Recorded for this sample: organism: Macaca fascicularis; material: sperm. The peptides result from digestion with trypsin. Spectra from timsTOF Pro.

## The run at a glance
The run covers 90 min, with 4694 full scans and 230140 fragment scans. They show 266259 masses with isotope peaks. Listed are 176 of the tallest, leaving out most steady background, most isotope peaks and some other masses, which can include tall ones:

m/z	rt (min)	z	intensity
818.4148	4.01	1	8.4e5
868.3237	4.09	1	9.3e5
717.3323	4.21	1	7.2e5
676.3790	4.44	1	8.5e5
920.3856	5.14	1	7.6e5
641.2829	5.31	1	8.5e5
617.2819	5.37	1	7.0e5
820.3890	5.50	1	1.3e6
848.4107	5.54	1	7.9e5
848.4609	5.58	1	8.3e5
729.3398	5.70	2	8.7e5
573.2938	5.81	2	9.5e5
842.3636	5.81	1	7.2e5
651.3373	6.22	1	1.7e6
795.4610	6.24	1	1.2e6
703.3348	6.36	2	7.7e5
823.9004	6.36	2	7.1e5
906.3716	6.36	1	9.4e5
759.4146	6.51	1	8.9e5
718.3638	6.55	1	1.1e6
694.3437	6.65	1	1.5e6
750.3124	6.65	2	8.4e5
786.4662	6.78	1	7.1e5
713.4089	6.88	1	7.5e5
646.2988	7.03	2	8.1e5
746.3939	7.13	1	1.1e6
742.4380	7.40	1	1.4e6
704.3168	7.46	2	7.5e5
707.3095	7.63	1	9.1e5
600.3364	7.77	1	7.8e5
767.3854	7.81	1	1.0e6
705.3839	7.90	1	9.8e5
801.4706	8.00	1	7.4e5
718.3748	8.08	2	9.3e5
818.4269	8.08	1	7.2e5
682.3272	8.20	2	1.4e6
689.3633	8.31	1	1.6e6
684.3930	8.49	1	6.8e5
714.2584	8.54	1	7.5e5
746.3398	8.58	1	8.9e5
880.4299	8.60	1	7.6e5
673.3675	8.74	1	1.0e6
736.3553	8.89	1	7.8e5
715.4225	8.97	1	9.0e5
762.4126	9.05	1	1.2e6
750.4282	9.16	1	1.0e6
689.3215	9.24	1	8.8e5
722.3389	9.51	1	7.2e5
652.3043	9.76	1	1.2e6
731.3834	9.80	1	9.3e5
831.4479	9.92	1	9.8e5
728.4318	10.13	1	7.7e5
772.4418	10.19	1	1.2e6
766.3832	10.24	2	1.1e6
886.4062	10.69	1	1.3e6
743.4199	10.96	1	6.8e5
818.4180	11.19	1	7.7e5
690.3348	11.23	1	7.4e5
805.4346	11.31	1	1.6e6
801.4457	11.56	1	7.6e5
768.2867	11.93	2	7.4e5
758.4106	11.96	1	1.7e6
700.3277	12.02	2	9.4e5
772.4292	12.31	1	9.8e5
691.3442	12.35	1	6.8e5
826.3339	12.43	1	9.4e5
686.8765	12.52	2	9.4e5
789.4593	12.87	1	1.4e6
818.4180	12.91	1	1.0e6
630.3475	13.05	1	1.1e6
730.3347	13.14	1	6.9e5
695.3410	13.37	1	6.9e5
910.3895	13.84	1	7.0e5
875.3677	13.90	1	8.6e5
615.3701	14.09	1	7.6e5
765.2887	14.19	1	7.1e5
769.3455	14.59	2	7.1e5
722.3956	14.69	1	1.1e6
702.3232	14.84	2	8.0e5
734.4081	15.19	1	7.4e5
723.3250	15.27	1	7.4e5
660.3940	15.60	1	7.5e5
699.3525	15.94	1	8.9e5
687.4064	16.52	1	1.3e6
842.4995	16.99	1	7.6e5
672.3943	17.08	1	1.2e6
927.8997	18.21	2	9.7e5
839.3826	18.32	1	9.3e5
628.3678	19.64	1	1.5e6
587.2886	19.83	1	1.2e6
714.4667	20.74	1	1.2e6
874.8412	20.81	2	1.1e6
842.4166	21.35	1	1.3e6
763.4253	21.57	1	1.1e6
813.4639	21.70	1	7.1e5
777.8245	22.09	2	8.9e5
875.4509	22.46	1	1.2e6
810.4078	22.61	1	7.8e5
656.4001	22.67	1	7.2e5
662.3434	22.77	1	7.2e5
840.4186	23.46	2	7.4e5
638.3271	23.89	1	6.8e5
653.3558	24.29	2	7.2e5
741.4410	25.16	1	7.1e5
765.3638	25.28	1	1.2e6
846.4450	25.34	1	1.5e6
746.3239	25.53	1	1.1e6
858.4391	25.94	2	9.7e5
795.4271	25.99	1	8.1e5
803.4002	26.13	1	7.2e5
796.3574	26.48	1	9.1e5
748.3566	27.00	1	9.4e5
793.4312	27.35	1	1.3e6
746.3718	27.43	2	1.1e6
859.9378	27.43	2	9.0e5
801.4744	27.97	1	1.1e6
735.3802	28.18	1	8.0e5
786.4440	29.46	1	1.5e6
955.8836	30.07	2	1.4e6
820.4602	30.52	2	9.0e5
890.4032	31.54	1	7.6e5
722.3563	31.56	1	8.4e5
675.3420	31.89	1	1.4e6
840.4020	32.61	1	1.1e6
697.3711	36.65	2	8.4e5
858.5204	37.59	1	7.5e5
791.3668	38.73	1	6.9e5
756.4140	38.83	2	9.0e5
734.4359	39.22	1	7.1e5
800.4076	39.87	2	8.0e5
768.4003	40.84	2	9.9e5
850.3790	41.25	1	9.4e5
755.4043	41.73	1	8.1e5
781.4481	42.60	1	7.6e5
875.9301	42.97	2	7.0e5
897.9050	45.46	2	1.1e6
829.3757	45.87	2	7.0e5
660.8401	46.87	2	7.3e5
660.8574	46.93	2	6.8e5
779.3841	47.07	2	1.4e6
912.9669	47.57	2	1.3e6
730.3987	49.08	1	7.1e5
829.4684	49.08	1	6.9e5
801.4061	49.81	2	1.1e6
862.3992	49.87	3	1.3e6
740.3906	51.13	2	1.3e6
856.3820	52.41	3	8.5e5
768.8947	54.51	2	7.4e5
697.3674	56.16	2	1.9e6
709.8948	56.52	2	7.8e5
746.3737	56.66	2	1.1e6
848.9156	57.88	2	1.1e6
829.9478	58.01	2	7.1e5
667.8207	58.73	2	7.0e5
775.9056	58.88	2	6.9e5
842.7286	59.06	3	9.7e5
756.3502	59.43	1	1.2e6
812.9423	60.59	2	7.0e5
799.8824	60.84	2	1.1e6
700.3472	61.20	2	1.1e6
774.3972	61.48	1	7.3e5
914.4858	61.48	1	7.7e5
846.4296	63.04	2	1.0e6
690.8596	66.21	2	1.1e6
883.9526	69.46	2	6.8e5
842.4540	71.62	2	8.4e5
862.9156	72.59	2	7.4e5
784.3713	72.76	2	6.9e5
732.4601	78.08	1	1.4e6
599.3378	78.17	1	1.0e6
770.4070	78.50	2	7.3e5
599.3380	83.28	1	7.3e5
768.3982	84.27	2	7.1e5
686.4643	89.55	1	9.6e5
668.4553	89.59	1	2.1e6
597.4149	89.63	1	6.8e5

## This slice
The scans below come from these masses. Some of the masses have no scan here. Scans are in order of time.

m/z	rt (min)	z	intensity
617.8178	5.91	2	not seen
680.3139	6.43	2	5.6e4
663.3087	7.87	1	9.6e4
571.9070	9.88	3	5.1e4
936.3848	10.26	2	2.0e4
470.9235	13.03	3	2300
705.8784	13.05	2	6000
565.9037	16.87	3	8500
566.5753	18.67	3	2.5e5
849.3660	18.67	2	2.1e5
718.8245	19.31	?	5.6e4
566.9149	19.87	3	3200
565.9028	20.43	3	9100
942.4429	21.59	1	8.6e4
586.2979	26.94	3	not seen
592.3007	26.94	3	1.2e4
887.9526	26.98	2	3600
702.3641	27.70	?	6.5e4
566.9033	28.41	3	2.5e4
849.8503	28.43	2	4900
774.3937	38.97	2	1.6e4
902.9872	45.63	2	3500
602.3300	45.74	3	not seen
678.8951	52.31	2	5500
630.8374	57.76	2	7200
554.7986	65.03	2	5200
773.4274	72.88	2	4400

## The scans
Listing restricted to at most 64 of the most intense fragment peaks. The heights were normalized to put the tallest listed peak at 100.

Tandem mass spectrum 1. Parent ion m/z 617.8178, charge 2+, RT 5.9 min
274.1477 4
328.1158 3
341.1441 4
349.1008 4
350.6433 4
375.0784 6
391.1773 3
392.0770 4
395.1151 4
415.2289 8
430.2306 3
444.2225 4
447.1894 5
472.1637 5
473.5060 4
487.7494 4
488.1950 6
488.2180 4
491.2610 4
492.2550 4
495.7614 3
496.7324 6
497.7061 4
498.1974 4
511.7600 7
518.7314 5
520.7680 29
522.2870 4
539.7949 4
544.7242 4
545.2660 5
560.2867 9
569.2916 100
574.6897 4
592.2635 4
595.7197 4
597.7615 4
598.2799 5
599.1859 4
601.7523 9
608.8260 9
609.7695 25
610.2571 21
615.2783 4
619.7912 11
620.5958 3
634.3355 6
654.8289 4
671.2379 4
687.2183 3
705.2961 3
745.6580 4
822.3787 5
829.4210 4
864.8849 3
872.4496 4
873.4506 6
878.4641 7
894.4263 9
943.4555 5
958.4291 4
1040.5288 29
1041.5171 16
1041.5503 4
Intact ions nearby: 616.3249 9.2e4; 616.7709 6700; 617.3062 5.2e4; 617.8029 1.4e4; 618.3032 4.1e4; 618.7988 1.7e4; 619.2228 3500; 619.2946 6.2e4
Candidate: PPPAGAKPQEDK
Assignment confidence: 45%
Fragment annotation:
| m/z | ion |
|---|---|
| 274.1477 | b3-H2O+ |
| 391.1773 | y3+ |
| 491.2610 | b6+ |
| 511.7600 | y10-H2O++ |
| 520.7680 | y10++ |
| 560.2867 | y11-H2O++ |
| 569.2916 | y11++ |
| 598.2799 | y5-H2O+ |
| 608.8260 | precursor-H2O++ |
| 872.4496 | y8+ |
| 1040.5288 | y10+ |

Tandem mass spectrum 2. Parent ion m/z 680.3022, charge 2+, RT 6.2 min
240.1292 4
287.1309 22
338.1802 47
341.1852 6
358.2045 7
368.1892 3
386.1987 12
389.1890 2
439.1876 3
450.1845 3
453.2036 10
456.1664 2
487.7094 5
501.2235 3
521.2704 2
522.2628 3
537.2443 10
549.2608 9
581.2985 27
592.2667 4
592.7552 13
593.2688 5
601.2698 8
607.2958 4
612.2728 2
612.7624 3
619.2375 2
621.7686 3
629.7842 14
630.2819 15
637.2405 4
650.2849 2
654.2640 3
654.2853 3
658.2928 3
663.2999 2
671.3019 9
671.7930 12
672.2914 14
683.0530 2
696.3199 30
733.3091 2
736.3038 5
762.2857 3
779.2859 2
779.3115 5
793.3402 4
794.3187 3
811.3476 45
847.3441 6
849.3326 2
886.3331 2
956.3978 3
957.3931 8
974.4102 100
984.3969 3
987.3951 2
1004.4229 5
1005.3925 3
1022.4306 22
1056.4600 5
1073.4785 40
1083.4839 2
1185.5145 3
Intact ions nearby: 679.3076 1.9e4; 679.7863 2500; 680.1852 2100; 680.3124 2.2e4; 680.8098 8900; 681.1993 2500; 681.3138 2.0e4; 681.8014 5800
Candidate: TGQVYDDKDYR
Assignment confidence: 99%
Fragment annotation:
| m/z | ion |
|---|---|
| 287.1309 | b3+ |
| 338.1802 | y2+ |
| 358.2045 | a4+ |
| 368.1892 | b4-H2O+ |
| 386.1987 | b4+ |
| 453.2036 | y3+ |
| 487.7094 | y7++ |
| 537.2443 | y8++ |
| 549.2608 | b5+ |
| 581.2985 | y4+ |
| 592.2667 | y9-H2O++ |
| 592.7552 | y9-NH3++ |
| 601.2698 | y9++ |
| 629.7842 | y10++ |
| 630.2819 | y10++ M+1 |
| 671.3019 | precursor-H2O++ |
| 671.7930 | precursor-NH3++ |
| 672.2914 | precursor-NH3++ M+1 |
| 696.3199 | y5+ |
| 762.2857 | b7-NH3+ |
| 779.3115 | b7+ |
| 793.3402 | y6-H2O+ |
| 794.3187 | y6-NH3+ |
| 811.3476 | y6+ |
| 956.3978 | y7-H2O+ |
| 957.3931 | y7-NH3+ |
| 974.4102 | y7+ |
| 1004.4229 | b9-H2O+ |
| 1022.4306 | b9+ |
| 1056.4600 | y8-NH3+ |
| 1073.4785 | y8+ |

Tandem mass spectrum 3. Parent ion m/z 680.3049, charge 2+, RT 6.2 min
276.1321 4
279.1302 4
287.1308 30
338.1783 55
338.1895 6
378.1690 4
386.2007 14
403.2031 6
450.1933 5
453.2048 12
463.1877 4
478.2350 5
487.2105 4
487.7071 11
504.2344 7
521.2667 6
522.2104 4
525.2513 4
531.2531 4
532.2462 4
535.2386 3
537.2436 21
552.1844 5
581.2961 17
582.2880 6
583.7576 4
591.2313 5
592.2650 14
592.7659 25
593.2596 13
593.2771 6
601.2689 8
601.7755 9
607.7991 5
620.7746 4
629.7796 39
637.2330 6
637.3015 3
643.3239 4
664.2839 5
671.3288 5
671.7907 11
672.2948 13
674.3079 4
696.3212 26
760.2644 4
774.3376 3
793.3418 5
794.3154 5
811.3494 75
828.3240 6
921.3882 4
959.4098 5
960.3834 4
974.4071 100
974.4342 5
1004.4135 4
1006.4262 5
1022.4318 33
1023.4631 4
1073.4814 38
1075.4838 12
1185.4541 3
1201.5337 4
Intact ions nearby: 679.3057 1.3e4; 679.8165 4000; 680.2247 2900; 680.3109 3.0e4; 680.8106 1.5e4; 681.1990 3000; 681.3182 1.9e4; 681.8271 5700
Same precursor as scan 2 and at about the same time. The peaks in common include that scan's y5+, y6+, y7+, y7++, y8+, y8++, y9++ and y10++.
Candidate: TGQVYDDKDYR
Assignment confidence: 99%
Fragment annotation:
| m/z | ion |
|---|---|
| 287.1308 | b3+ |
| 338.1783 | y2+ |
| 386.2007 | b4+ |
| 453.2048 | y3+ |
| 487.7071 | y7++ |
| 522.2104 | internal YDDK |
| 531.2531 | b5-H2O+ |
| 537.2436 | y8++ |
| 581.2961 | y4+ |
| 592.2650 | y9-H2O++ |
| 592.7659 | y9-NH3++ |
| 593.2596 | b10++ |
| 601.2689 | y9++ |
| 601.7755 | y9++ M+1 |
| 620.7746 | y10-H2O++ |
| 629.7796 | y10++ |
| 664.2839 | b6+ |
| 671.7907 | precursor-NH3++ |
| 672.2948 | precursor-NH3++ M+1 |
| 696.3212 | y5+ |
| 793.3418 | y6-H2O+ |
| 794.3154 | y6-NH3+ |
| 811.3494 | y6+ |
| 974.4071 | y7+ |
| 1004.4135 | b9-H2O+ |
| 1022.4318 | b9+ |
| 1073.4814 | y8+ |
| 1201.5337 | y9+ |

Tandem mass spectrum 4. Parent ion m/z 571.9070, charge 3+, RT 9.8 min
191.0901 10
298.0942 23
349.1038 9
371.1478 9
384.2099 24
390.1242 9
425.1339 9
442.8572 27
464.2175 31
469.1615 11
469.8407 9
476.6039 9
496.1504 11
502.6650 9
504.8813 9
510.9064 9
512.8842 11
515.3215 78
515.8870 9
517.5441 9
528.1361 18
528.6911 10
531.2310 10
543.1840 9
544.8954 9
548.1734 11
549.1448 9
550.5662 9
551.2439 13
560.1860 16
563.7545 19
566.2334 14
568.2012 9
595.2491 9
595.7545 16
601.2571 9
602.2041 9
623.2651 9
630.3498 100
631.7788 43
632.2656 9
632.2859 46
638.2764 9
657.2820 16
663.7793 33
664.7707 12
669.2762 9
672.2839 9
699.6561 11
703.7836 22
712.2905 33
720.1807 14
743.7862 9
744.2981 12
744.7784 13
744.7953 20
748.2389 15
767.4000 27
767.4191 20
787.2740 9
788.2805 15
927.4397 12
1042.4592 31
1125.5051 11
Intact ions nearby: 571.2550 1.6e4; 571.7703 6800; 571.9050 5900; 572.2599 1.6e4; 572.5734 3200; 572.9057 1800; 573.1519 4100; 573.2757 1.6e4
Candidate: NLC(+57.02)HM(+15.99)DC(+57.02)HDLLNR
Assignment confidence: 99%
Fragment annotation:
| m/z | ion |
|---|---|
| 384.2099 | y6++ |
| 442.8572 | y10+++ |
| 464.2175 | y7++ |
| 515.3215 | y4+ |
| 566.2334 | precursor-NH3+++ |
| 595.2491 | y9++ |
| 630.3498 | y5+ |
| 631.7788 | y10-CH4SO++ |
| 632.2859 | y10-CH4SO++ M+1 |
| 663.7793 | y10++ |
| 743.7862 | y11++ |
| 767.4191 | y6+ |
| 787.2740 | b6+ |
| 927.4397 | y7+ |
| 1042.4592 | y8+ |

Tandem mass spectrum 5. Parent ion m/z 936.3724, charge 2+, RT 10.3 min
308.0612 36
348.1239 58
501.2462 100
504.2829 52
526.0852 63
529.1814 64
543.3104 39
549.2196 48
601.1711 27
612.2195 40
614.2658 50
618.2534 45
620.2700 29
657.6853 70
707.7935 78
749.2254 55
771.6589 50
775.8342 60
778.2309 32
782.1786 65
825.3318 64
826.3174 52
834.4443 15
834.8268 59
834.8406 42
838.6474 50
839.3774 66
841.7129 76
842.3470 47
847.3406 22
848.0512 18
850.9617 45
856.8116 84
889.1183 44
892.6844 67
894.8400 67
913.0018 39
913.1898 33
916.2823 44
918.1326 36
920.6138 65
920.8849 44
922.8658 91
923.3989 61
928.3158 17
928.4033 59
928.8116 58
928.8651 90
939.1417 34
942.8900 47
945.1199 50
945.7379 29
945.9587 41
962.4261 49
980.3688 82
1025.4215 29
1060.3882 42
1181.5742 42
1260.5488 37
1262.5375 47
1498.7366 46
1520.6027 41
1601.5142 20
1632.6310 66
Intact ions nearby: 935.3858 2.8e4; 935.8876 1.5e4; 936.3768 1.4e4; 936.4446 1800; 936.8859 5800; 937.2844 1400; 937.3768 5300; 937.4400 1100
Candidate: unknown

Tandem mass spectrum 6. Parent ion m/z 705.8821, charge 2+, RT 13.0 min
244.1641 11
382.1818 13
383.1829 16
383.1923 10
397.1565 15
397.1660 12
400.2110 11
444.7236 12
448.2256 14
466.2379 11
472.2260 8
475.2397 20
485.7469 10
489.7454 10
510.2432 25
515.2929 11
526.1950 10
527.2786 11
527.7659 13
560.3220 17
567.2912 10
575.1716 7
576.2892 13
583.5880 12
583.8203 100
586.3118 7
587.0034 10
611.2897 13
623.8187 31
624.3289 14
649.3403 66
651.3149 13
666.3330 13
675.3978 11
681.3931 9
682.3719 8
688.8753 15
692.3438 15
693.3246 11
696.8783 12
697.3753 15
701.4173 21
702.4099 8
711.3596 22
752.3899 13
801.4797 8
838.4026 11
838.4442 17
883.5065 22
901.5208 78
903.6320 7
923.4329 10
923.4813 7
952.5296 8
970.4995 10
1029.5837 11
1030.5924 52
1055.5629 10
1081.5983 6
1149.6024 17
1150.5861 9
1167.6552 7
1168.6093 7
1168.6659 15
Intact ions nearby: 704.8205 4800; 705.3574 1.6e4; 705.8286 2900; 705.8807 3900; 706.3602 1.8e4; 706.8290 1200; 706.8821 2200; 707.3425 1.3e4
Candidate: IMHQTVKELSPK
Assignment confidence: 99%
Fragment annotation:
| m/z | ion |
|---|---|
| 244.1641 | y2+ |
| 382.1818 | b3+ |
| 466.2379 | internal HQTV |
| 475.2397 | b8-H2O++ |
| 510.2432 | b4+ |
| 515.2929 | y9++ |
| 583.8203 | y10++ |
| 611.2897 | b5+ |
| 623.8187 | b11-H2O++ |
| 624.3289 | b11-NH3++ |
| 649.3403 | y11++ |
| 692.3438 | b6-H2O+ |
| 693.3246 | b6-NH3+ |
| 696.8783 | precursor-H2O++ |
| 697.3753 | precursor-NH3++ |
| 701.4173 | y6+ |
| 838.4442 | b7+ |
| 883.5065 | y8-H2O+ |
| 901.5208 | y8+ |
| 1029.5837 | y9+ |
| 1149.6024 | b10-H2O+ |
| 1150.5861 | b10-NH3+ |

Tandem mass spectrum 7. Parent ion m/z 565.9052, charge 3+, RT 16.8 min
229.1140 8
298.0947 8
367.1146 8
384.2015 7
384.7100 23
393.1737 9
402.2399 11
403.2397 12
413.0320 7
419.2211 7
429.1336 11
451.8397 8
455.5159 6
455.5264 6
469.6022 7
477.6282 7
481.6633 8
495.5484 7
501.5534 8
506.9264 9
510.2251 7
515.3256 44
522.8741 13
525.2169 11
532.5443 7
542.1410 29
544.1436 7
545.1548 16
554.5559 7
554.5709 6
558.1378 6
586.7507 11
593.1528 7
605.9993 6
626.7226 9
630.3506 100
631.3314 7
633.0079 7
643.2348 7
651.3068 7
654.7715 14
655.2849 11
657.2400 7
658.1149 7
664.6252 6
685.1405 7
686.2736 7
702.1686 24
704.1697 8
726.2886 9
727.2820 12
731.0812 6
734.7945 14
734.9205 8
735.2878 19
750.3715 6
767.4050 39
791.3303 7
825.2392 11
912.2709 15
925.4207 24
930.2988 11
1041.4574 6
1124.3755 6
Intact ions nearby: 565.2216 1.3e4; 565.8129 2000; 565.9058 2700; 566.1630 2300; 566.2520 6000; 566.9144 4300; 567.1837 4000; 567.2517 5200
Against scan 4, this peptide measures about 18.01 Da lighter. Recurring here: scan 4's y4+, y5+, y6+ and y6++. Shifted by that mass, divided by the ion's charge: scan 4's y10++ to 654.7715, y11++ to 734.7945.
Candidate: NLC(+57.02)HM(+15.99)D(-18.01)C(+57.02)HDLLNR
Assignment confidence: 90%
Fragment annotation:
| m/z | ion |
|---|---|
| 384.2015 | y6++ |
| 402.2399 | y3+ |
| 515.3256 | y4+ |
| 525.2169 | b4+ |
| 542.1410 | internal C(+57.02)HM(+15.99)D(-18.01) |
| 630.3506 | y5+ |
| 654.7715 | y10++ |
| 734.7945 | y11++ |
| 750.3715 | y6-NH3+ |
| 767.4050 | y6+ |
| 791.3303 | y12++ |
| 912.2709 | b7-NH3+ |

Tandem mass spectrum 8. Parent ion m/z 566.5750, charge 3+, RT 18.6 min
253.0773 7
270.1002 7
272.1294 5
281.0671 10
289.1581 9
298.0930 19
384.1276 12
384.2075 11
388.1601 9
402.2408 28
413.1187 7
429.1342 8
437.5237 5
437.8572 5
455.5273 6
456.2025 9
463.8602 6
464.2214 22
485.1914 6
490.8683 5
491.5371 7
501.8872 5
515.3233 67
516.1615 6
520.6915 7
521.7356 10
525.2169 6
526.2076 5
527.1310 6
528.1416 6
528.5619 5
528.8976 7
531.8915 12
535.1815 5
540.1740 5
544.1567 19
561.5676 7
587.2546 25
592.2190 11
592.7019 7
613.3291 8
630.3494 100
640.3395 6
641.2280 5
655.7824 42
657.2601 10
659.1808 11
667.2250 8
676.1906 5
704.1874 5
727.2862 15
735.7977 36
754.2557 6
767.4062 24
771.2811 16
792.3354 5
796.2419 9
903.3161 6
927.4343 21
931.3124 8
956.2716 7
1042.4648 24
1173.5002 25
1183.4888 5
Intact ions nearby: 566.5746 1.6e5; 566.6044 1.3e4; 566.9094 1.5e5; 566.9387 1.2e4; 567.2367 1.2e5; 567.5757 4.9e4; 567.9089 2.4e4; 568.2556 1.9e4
Compared with scan 4, the neutral mass is about 16.00 Da lighter. The peaks in common include scan 4's y4+, y5+, y6+, y6++, y7+, y7++ and y8+. Shifted by that mass, divided by the ion's charge: that scan's b6+ to 771.2811, y9++ to 587.2546, y10++ to 655.7824, y10+++ to 437.5237, y11++ to 735.7977.
Candidate: NLC(+57.02)HMDC(+57.02)HDLLNR
Assignment confidence: 99%
Fragment annotation:
| m/z | ion |
|---|---|
| 270.1002 | internal C(+57.02)H-CO |
| 272.1294 | y2-NH3+ |
| 289.1581 | y2+ |
| 298.0930 | internal C(+57.02)H |
| 384.1276 | internal HMD |
| 384.2075 | y6++ |
| 388.1601 | b3+ |
| 402.2408 | y3+ |
| 413.1187 | internal DC(+57.02)H |
| 429.1342 | internal C(+57.02)HM |
| 437.5237 | y10+++ |
| 437.8572 | y10+++ M+1 |
| 464.2214 | y7++ |
| 490.8683 | y11+++ |
| 515.3233 | y4+ |
| 521.7356 | y8++ |
| 525.2169 | b4+ |
| 528.1416 | internal DC(+57.02)HD |
| 528.5619 | y12+++ |
| 528.8976 | y12+++ M+1 |
| 544.1567 | internal C(+57.02)HMD |
| 587.2546 | y9++ |
| 613.3291 | y5-NH3+ |
| 630.3494 | y5+ |
| 655.7824 | y10++ |
| 727.2862 | y11-NH3++ |
| 735.7977 | y11++ |
| 754.2557 | b6-NH3+ |
| 767.4062 | y6+ |
| 771.2811 | b6+ |
| 792.3354 | y12++ |
| 903.3161 | a7+ |
| 927.4343 | y7+ |
| 931.3124 | b7+ |
| 1042.4648 | y8+ |
| 1173.5002 | y9+ |

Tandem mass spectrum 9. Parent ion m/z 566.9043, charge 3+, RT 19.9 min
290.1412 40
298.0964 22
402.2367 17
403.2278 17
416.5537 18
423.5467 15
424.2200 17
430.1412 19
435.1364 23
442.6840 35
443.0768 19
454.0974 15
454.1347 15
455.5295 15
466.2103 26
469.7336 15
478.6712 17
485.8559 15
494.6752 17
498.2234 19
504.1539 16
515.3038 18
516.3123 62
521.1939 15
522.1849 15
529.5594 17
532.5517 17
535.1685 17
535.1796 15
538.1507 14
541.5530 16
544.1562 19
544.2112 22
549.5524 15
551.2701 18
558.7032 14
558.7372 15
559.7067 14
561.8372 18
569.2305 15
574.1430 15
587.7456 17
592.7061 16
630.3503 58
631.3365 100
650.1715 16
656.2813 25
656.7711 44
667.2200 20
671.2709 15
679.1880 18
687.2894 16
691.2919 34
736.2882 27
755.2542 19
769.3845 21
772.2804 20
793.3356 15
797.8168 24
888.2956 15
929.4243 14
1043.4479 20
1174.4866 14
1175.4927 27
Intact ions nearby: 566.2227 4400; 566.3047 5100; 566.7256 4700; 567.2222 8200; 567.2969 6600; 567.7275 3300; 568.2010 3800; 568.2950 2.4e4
Relative to scan 8, the neutral mass is about 0.99 Da heavier. Moved by the same mass: scan 8's y2+ to 290.1412, y3+ to 403.2278, y4+ to 516.3123, y5+ to 631.3365, y8+ to 1043.4479.
Candidate: NLC(+57.02)HMDC(+57.02)HDLLN(+0.98)R
Assignment confidence: 98%
Fragment annotation:
| m/z | ion |
|---|---|
| 290.1412 | y2+ |
| 403.2278 | y3+ |
| 516.3123 | y4+ |
| 544.1562 | internal C(+57.02)HMD |
| 587.7456 | y9++ |
| 631.3365 | y5+ |
| 656.2813 | y10++ |
| 736.2882 | y11++ |
| 1043.4479 | y8+ |
| 1174.4866 | y9+ |

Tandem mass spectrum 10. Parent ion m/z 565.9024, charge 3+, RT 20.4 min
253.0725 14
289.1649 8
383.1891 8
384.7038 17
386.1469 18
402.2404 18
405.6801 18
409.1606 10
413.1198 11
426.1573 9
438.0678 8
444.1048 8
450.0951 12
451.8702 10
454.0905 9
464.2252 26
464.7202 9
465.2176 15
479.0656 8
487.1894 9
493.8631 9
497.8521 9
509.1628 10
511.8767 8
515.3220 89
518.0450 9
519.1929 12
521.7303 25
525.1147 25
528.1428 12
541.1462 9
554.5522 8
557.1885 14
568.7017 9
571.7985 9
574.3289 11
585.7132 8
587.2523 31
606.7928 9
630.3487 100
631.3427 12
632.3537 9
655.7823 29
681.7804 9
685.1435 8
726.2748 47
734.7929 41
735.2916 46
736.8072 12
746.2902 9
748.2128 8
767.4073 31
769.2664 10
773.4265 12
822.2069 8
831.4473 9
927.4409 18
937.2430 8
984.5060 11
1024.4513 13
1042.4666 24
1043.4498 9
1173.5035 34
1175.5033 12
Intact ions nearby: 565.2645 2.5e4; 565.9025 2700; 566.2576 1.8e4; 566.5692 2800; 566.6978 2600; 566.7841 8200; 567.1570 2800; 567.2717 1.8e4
Candidate: no confident match

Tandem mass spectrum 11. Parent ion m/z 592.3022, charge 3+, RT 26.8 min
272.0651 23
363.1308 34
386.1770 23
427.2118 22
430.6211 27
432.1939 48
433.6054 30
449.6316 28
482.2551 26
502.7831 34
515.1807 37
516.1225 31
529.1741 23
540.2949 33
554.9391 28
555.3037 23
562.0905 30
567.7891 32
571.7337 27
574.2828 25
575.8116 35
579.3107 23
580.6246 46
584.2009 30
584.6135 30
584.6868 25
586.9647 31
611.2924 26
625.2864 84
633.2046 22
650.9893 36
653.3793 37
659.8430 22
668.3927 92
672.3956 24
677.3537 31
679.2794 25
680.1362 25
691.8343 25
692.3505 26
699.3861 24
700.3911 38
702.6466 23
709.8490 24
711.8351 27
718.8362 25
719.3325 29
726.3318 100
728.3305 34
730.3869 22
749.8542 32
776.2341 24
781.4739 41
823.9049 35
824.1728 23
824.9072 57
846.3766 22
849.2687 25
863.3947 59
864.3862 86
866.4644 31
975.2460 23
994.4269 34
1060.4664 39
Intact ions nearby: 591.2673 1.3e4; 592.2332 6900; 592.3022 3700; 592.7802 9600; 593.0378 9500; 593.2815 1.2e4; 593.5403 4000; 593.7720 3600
Candidate: KPISELLMHTGETYR
Assignment confidence: 99%
Fragment annotation:
| m/z | ion |
|---|---|
| 427.2118 | internal PISE |
| 432.1939 | y7++ |
| 540.2949 | internal PISEL |
| 555.3037 | b5+ |
| 575.8116 | b10++ |
| 625.2864 | y5+ |
| 653.3793 | internal PISELL |
| 659.8430 | b12-H2O++ |
| 668.3927 | b6+ |
| 718.8362 | y12++ |
| 719.3325 | y12++ M+1 |
| 726.3318 | y6+ |
| 781.4739 | b7+ |
| 823.9049 | y14++ |
| 863.3947 | y7+ |
| 994.4269 | y8+ |

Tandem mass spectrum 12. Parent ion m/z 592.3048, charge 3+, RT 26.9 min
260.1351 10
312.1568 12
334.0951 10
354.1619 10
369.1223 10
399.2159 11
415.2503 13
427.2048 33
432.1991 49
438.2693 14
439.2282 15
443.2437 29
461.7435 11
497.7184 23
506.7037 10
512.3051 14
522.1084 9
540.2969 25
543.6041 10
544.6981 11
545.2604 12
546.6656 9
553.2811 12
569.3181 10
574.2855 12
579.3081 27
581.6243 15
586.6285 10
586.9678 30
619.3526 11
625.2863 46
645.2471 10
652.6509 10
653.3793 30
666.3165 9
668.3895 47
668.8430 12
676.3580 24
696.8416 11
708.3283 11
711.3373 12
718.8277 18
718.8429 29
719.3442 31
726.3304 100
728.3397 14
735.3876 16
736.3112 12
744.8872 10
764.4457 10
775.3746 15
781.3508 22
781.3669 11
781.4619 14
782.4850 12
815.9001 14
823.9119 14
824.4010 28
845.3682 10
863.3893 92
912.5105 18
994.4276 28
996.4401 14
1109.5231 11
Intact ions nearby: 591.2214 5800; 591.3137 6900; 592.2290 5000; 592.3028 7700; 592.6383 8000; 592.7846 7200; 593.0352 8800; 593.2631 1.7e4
Same precursor as scan 11 and at about the same time. The peaks in common include that scan's b6+, y5+, y6+, y7+, y7++, y8+, y12++ and y14++.
Candidate: KPISELLMHTGETYR
Assignment confidence: 99%
Fragment annotation:
| m/z | ion |
|---|---|
| 432.1991 | y7++ |
| 439.2282 | y3+ |
| 443.2437 | internal ISEL |
| 497.7184 | y8++ |
| 540.2969 | internal PISEL |
| 586.6285 | precursor-NH3+++ |
| 625.2863 | y5+ |
| 653.3793 | internal PISELL |
| 666.3165 | y11-H2O++ |
| 668.3895 | b6+ |
| 668.8430 | b12++ |
| 708.3283 | y6-H2O+ |
| 718.8429 | y12++ |
| 719.3442 | y12++ M+1 |
| 726.3304 | y6+ |
| 764.4457 | b7-NH3+ |
| 775.3746 | y13++ |
| 823.9119 | y14++ |
| 863.3893 | y7+ |
| 912.5105 | b8+ |
| 994.4276 | y8+ |

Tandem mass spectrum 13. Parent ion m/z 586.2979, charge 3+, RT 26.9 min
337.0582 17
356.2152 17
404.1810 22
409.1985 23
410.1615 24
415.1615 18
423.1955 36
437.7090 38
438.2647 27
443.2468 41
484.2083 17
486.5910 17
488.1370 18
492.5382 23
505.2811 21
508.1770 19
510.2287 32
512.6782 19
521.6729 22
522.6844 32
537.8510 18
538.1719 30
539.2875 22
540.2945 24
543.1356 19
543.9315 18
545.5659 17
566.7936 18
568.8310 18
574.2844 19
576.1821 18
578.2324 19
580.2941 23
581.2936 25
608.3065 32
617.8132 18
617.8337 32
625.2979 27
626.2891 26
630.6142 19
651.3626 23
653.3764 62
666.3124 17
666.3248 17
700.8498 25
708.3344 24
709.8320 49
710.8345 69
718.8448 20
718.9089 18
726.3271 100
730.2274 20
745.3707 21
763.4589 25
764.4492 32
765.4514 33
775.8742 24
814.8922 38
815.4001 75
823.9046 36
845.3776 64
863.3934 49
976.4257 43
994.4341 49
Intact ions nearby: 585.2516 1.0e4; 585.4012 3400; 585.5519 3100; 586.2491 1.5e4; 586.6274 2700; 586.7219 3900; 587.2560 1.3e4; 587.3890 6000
Candidate: unknown

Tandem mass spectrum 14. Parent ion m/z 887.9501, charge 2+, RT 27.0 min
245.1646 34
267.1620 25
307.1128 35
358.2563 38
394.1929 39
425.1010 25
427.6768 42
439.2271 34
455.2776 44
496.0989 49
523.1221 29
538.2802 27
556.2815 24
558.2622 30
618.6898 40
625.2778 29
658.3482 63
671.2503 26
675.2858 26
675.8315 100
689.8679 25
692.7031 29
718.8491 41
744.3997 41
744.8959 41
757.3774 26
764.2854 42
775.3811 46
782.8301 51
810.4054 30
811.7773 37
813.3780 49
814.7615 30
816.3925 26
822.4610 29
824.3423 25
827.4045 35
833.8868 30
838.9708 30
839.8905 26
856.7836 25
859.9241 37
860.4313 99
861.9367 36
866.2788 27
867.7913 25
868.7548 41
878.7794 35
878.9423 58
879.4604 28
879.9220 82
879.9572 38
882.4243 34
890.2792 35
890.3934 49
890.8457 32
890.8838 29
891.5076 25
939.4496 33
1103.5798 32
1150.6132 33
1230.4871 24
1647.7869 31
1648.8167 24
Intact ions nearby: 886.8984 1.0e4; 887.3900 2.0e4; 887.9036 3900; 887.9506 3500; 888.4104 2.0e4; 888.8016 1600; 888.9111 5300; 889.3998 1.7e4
Same neutral mass as scan 12, in a different charge state and at about the same time. Recurring here: scan 12's y3+, y12++ and y13++.
Candidate: KPISELLMHTGETYR
Assignment confidence: 90%
Fragment annotation:
| m/z | ion |
|---|---|
| 439.2271 | y3+ |
| 538.2802 | b5-NH3+ |
| 718.8491 | y12++ |
| 775.3811 | y13++ |
| 878.9423 | precursor-H2O++ |
| 879.4604 | precursor-NH3++ |
| 879.9572 | precursor-NH3++ M+1 |
| 1150.6132 | b10+ |

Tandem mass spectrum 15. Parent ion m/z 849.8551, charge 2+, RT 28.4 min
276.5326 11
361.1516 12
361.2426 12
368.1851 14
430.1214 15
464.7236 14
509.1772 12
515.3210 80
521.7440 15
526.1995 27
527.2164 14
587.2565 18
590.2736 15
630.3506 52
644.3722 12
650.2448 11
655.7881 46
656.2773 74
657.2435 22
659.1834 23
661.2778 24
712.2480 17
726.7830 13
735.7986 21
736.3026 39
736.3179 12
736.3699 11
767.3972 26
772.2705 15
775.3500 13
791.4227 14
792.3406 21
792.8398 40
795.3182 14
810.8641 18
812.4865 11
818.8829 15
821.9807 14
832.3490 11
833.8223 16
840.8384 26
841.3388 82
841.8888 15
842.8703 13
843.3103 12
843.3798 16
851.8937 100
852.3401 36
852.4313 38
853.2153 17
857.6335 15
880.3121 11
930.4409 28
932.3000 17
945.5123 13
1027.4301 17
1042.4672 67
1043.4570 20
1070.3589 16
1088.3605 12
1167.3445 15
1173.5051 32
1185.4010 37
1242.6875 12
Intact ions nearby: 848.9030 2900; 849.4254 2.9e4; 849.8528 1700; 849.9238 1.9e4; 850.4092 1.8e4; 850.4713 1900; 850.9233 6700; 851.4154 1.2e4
Against scan 8, the neutral mass is about 0.99 Da heavier. The peaks in common include scan 8's y4+, y5+, y8+, y9+, y9++, y10++, y11++ and y12++. Shifted by that mass: that scan's b4+ to 526.1995, b6+ to 772.2705, b7+ to 932.3000.
Candidate: N(+0.98)LC(+57.02)HMDC(+57.02)HDLLNR
Assignment confidence: 98%
Fragment annotation:
| m/z | ion |
|---|---|
| 361.1516 | a3+ |
| 509.1772 | b4-NH3+ |
| 515.3210 | y4+ |
| 526.1995 | b4+ |
| 587.2565 | y9++ |
| 630.3506 | y5+ |
| 655.7881 | y10++ |
| 657.2435 | b5+ |
| 735.7986 | y11++ |
| 772.2705 | b6+ |
| 792.3406 | y12++ |
| 841.3388 | precursor-NH3++ |
| 932.3000 | b7+ |
| 1042.4672 | y8+ |
| 1173.5051 | y9+ |

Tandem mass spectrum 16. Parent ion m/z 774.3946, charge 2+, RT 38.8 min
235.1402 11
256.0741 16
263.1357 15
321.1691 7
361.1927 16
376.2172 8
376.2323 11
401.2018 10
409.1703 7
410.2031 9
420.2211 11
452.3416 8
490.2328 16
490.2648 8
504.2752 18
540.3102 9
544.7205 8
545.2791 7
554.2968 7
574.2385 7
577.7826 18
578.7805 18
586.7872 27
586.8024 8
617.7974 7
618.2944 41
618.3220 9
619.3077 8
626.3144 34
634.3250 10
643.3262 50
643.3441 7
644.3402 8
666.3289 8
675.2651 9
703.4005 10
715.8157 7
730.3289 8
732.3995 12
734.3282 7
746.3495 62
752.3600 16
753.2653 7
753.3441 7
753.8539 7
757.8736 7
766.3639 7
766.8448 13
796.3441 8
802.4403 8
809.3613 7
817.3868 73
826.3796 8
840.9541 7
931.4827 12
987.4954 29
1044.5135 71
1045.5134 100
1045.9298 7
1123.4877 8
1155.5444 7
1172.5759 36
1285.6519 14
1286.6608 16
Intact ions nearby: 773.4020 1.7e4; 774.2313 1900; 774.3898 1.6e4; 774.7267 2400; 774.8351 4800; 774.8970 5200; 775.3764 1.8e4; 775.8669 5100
Candidate: YVLQGGLAQQEWR
Assignment confidence: 99%
Fragment annotation:
| m/z | ion |
|---|---|
| 235.1402 | a2+ |
| 263.1357 | b2+ |
| 361.1927 | y2+ |
| 376.2172 | b3+ |
| 490.2328 | y3+ |
| 504.2752 | b4+ |
| 577.7826 | y10-H2O++ |
| 586.7872 | y10++ |
| 618.2944 | y4+ |
| 618.3220 | b6+ |
| 634.3250 | y11-H2O++ |
| 643.3262 | y11++ |
| 746.3495 | y5+ |
| 802.4403 | b8+ |
| 817.3868 | y6+ |
| 987.4954 | y8+ |
| 1044.5135 | y9+ |
| 1155.5444 | y10-NH3+ |
| 1172.5759 | y10+ |
| 1285.6519 | y11+ |
| 1286.6608 | y11+ M+1 |

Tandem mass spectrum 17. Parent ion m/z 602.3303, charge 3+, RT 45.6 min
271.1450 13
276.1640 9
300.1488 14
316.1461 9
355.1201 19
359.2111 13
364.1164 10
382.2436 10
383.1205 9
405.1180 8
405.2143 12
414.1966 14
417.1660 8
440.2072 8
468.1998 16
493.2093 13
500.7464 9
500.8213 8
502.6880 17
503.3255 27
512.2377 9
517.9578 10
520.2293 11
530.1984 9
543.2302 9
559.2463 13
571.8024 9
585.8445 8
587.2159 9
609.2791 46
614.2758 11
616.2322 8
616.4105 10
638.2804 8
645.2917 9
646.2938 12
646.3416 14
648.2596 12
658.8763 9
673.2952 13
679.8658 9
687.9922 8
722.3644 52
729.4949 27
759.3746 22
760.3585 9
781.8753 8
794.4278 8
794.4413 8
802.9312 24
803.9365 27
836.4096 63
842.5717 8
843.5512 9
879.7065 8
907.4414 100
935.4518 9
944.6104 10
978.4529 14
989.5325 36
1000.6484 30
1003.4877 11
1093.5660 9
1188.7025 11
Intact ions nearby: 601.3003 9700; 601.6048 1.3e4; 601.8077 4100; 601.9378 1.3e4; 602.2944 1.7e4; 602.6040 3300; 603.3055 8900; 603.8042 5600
Candidate: SLGGGTGSGMGTLLISKIR
Assignment confidence: 45%
Alternative assignments: SLGGGTGSGMGTLLLSKIR, probability 45%
Fragment annotation for the leading candidate:
| m/z | ion |
|---|---|
| 500.8213 | y9++ |
| 503.3255 | y4+ |
| 512.2377 | b7-H2O+ |
| 585.8445 | y11-H2O++ |
| 616.4105 | y5+ |
| 729.4949 | y6+ |
| 794.4278 | y17-NH3++ |
| 802.9312 | y17++ |
| 842.5717 | y7+ |
| 1000.6484 | y9+ |
| 1188.7025 | y11+ |

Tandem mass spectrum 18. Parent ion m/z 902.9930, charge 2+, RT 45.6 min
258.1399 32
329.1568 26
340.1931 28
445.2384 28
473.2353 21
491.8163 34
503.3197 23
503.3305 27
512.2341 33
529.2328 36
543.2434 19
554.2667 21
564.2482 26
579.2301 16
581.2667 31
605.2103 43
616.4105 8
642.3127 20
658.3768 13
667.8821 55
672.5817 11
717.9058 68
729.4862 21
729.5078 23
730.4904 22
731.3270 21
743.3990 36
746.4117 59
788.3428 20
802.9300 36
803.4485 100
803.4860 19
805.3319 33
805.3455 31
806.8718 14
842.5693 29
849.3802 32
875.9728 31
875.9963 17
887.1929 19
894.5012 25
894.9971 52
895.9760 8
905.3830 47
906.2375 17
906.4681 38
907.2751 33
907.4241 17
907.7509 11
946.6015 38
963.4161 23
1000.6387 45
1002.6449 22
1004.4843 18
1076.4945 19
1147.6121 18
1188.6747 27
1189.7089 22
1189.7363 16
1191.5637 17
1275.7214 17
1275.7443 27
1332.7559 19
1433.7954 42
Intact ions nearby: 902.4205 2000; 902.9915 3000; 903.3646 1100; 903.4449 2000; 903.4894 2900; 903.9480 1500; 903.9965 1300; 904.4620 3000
Candidate: SLGGGTGSGMGTLLISKIR
Assignment confidence: 50%
Alternative assignments: SLGGGTGSGMGTLLLSKIR, probability 50%
Fragment annotation for the leading candidate:
| m/z | ion |
|---|---|
| 258.1399 | b3+ |
| 445.2384 | a6+ |
| 473.2353 | b6+ |
| 491.8163 | y9-H2O++ |
| 503.3305 | y4+ |
| 512.2341 | b7-H2O+ |
| 616.4105 | y5+ |
| 658.3768 | y13-NH3++ |
| 729.5078 | y6+ |
| 802.9300 | y17++ |
| 805.3455 | b10+ |
| 842.5693 | y7+ |
| 894.5012 | precursor-NH3++ |
| 894.9971 | precursor-NH3++ M+1 |
| 963.4161 | b12+ |
| 1000.6387 | y9+ |
| 1076.4945 | b13+ |
| 1275.7443 | y12+ |
| 1332.7559 | y13+ |
| 1433.7954 | y14+ |

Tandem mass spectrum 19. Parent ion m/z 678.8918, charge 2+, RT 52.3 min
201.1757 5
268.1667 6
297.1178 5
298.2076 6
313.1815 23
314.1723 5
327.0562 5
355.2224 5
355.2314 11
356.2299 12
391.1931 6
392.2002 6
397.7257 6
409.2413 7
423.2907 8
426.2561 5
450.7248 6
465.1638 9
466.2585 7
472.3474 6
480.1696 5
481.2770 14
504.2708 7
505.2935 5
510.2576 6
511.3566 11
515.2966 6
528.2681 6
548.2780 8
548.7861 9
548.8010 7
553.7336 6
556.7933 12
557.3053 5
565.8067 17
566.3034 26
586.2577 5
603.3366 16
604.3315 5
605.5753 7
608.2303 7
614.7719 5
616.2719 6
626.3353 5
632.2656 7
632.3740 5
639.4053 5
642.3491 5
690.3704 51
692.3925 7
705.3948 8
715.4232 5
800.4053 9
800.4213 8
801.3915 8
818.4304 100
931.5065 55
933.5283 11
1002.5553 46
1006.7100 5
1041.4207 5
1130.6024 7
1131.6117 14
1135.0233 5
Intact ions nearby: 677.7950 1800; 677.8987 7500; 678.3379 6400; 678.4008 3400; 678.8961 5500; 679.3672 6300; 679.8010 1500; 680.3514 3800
Candidate: ILQAIQSVLSER
Assignment confidence: 99%
Fragment annotation:
| m/z | ion |
|---|---|
| 313.1815 | internal LQA |
| 355.2314 | b3+ |
| 391.1931 | y3+ |
| 409.2413 | b4-NH3+ |
| 466.2585 | y8++ |
| 504.2708 | y4+ |
| 556.7933 | y10-H2O++ |
| 557.3053 | y10-NH3++ |
| 565.8067 | y10++ |
| 603.3366 | y5+ |
| 690.3704 | y6+ |
| 800.4213 | y7-H2O+ |
| 801.3915 | y7-NH3+ |
| 818.4304 | y7+ |
| 931.5065 | y8+ |
| 1002.5553 | y9+ |
| 1130.6024 | y10+ |

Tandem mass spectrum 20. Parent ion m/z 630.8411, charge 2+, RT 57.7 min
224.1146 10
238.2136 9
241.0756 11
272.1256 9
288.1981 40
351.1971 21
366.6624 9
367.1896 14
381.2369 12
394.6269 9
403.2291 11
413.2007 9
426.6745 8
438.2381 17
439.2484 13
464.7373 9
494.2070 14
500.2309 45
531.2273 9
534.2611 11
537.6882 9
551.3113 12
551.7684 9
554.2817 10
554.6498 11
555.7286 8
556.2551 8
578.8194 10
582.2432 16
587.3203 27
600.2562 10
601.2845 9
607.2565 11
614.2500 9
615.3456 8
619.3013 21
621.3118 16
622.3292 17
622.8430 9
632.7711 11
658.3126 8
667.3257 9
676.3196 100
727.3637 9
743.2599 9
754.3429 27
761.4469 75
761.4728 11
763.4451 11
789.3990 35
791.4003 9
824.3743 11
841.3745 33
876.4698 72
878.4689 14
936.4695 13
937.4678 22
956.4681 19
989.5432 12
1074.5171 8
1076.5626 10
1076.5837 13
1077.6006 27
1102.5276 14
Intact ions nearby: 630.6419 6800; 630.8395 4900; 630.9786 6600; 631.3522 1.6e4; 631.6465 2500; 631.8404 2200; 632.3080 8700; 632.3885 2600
Candidate: SPSLDPLLSGFK
Assignment confidence: 99%
Fragment annotation:
| m/z | ion |
|---|---|
| 272.1256 | b3+ |
| 351.1971 | y3+ |
| 367.1896 | b4-H2O+ |
| 413.2007 | internal PSLD |
| 438.2381 | y4+ |
| 439.2484 | internal LDPL |
| 500.2309 | b5+ |
| 551.3113 | y5+ |
| 578.8194 | y11-NH3++ |
| 587.3203 | y11++ |
| 615.3456 | internal PLLSGF |
| 622.3292 | precursor-NH3++ |
| 761.4469 | y7+ |
| 876.4698 | y8+ |
| 989.5432 | y9+ |
| 1076.5837 | y10+ |

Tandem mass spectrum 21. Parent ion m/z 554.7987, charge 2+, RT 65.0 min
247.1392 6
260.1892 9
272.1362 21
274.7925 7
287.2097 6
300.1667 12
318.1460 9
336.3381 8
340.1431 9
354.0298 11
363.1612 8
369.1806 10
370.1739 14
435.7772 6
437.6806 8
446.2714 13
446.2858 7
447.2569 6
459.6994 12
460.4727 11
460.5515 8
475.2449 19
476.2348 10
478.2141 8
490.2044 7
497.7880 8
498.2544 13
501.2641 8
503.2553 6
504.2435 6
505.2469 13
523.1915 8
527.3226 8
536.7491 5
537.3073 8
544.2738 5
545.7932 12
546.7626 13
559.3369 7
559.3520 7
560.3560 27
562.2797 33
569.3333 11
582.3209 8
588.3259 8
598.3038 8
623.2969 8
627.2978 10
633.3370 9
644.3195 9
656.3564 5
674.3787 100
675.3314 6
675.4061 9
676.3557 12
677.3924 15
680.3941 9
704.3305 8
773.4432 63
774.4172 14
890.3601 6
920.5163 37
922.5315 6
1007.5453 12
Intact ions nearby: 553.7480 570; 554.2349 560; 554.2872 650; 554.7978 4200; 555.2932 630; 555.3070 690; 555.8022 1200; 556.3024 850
Candidate: TSFVDLWLK
Assignment confidence: 99%
Fragment annotation:
| m/z | ion |
|---|---|
| 260.1892 | y2+ |
| 318.1460 | b3-H2O+ |
| 446.2714 | y3+ |
| 545.7932 | precursor-H2O++ |
| 559.3520 | y4+ |
| 674.3787 | y5+ |
| 773.4432 | y6+ |
| 920.5163 | y7+ |
| 1007.5453 | y8+ |

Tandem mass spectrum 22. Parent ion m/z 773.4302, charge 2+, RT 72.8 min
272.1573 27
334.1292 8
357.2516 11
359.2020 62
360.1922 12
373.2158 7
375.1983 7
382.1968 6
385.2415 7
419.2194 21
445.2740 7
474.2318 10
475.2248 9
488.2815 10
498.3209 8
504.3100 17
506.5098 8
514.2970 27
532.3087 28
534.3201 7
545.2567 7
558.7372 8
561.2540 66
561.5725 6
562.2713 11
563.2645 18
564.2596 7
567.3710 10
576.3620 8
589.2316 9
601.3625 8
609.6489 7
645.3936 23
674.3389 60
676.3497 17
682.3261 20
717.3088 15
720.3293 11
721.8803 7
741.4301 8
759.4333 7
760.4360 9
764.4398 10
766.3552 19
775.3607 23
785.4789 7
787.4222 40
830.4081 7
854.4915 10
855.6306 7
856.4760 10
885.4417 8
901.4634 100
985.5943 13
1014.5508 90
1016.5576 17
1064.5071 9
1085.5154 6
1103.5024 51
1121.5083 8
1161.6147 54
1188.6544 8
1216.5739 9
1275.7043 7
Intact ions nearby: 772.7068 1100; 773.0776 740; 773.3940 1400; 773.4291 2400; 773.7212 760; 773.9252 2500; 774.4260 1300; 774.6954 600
Candidate: LSALFINLISDPSR
Assignment confidence: 99%
Fragment annotation:
| m/z | ion |
|---|---|
| 272.1573 | b3+ |
| 359.2020 | y3+ |
| 375.1983 | internal FIN |
| 385.2415 | b4+ |
| 445.2740 | internal ALFI |
| 474.2318 | y4+ |
| 488.2815 | internal LFIN |
| 504.3100 | a5+ |
| 514.2970 | b5-H2O+ |
| 532.3087 | b5+ |
| 561.2540 | y5+ |
| 645.3936 | b6+ |
| 674.3389 | y6+ |
| 741.4301 | b7-H2O+ |
| 759.4333 | b7+ |
| 787.4222 | y7+ |
| 901.4634 | y8+ |
| 985.5943 | b9+ |
| 1014.5508 | y9+ |
| 1161.6147 | y10+ |

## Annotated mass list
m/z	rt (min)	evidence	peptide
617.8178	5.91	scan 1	PPPAGAKPQEDK (only a guess)
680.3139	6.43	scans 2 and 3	TGQVYDDKDYR
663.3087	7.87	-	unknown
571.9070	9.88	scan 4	NLC(+57.02)HM(+15.99)DC(+57.02)HDLLNR
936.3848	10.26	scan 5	unknown
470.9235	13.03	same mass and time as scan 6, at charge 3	IMHQTVKELSPK
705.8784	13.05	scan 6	IMHQTVKELSPK
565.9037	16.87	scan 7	NLC(+57.02)HM(+15.99)D(-18.01)C(+57.02)HDLLNR
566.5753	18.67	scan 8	NLC(+57.02)HMDC(+57.02)HDLLNR
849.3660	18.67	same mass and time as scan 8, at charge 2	NLC(+57.02)HMDC(+57.02)HDLLNR
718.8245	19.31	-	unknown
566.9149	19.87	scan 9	NLC(+57.02)HMDC(+57.02)HDLLN(+0.98)R
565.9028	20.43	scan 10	unknown
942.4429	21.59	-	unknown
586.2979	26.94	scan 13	unknown
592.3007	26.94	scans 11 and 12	KPISELLMHTGETYR
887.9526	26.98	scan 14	KPISELLMHTGETYR
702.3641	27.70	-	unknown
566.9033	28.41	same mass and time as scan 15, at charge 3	N(+0.98)LC(+57.02)HMDC(+57.02)HDLLNR
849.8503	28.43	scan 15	N(+0.98)LC(+57.02)HMDC(+57.02)HDLLNR
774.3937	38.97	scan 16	YVLQGGLAQQEWR
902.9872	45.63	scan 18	SLGGGTGSGMGTLLISKIR (I or L uncertain)
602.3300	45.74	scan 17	SLGGGTGSGMGTLLISKIR (I or L uncertain)
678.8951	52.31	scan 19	ILQAIQSVLSER
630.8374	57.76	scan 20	SPSLDPLLSGFK
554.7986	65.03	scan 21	TSFVDLWLK
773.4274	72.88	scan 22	LSALFINLISDPSR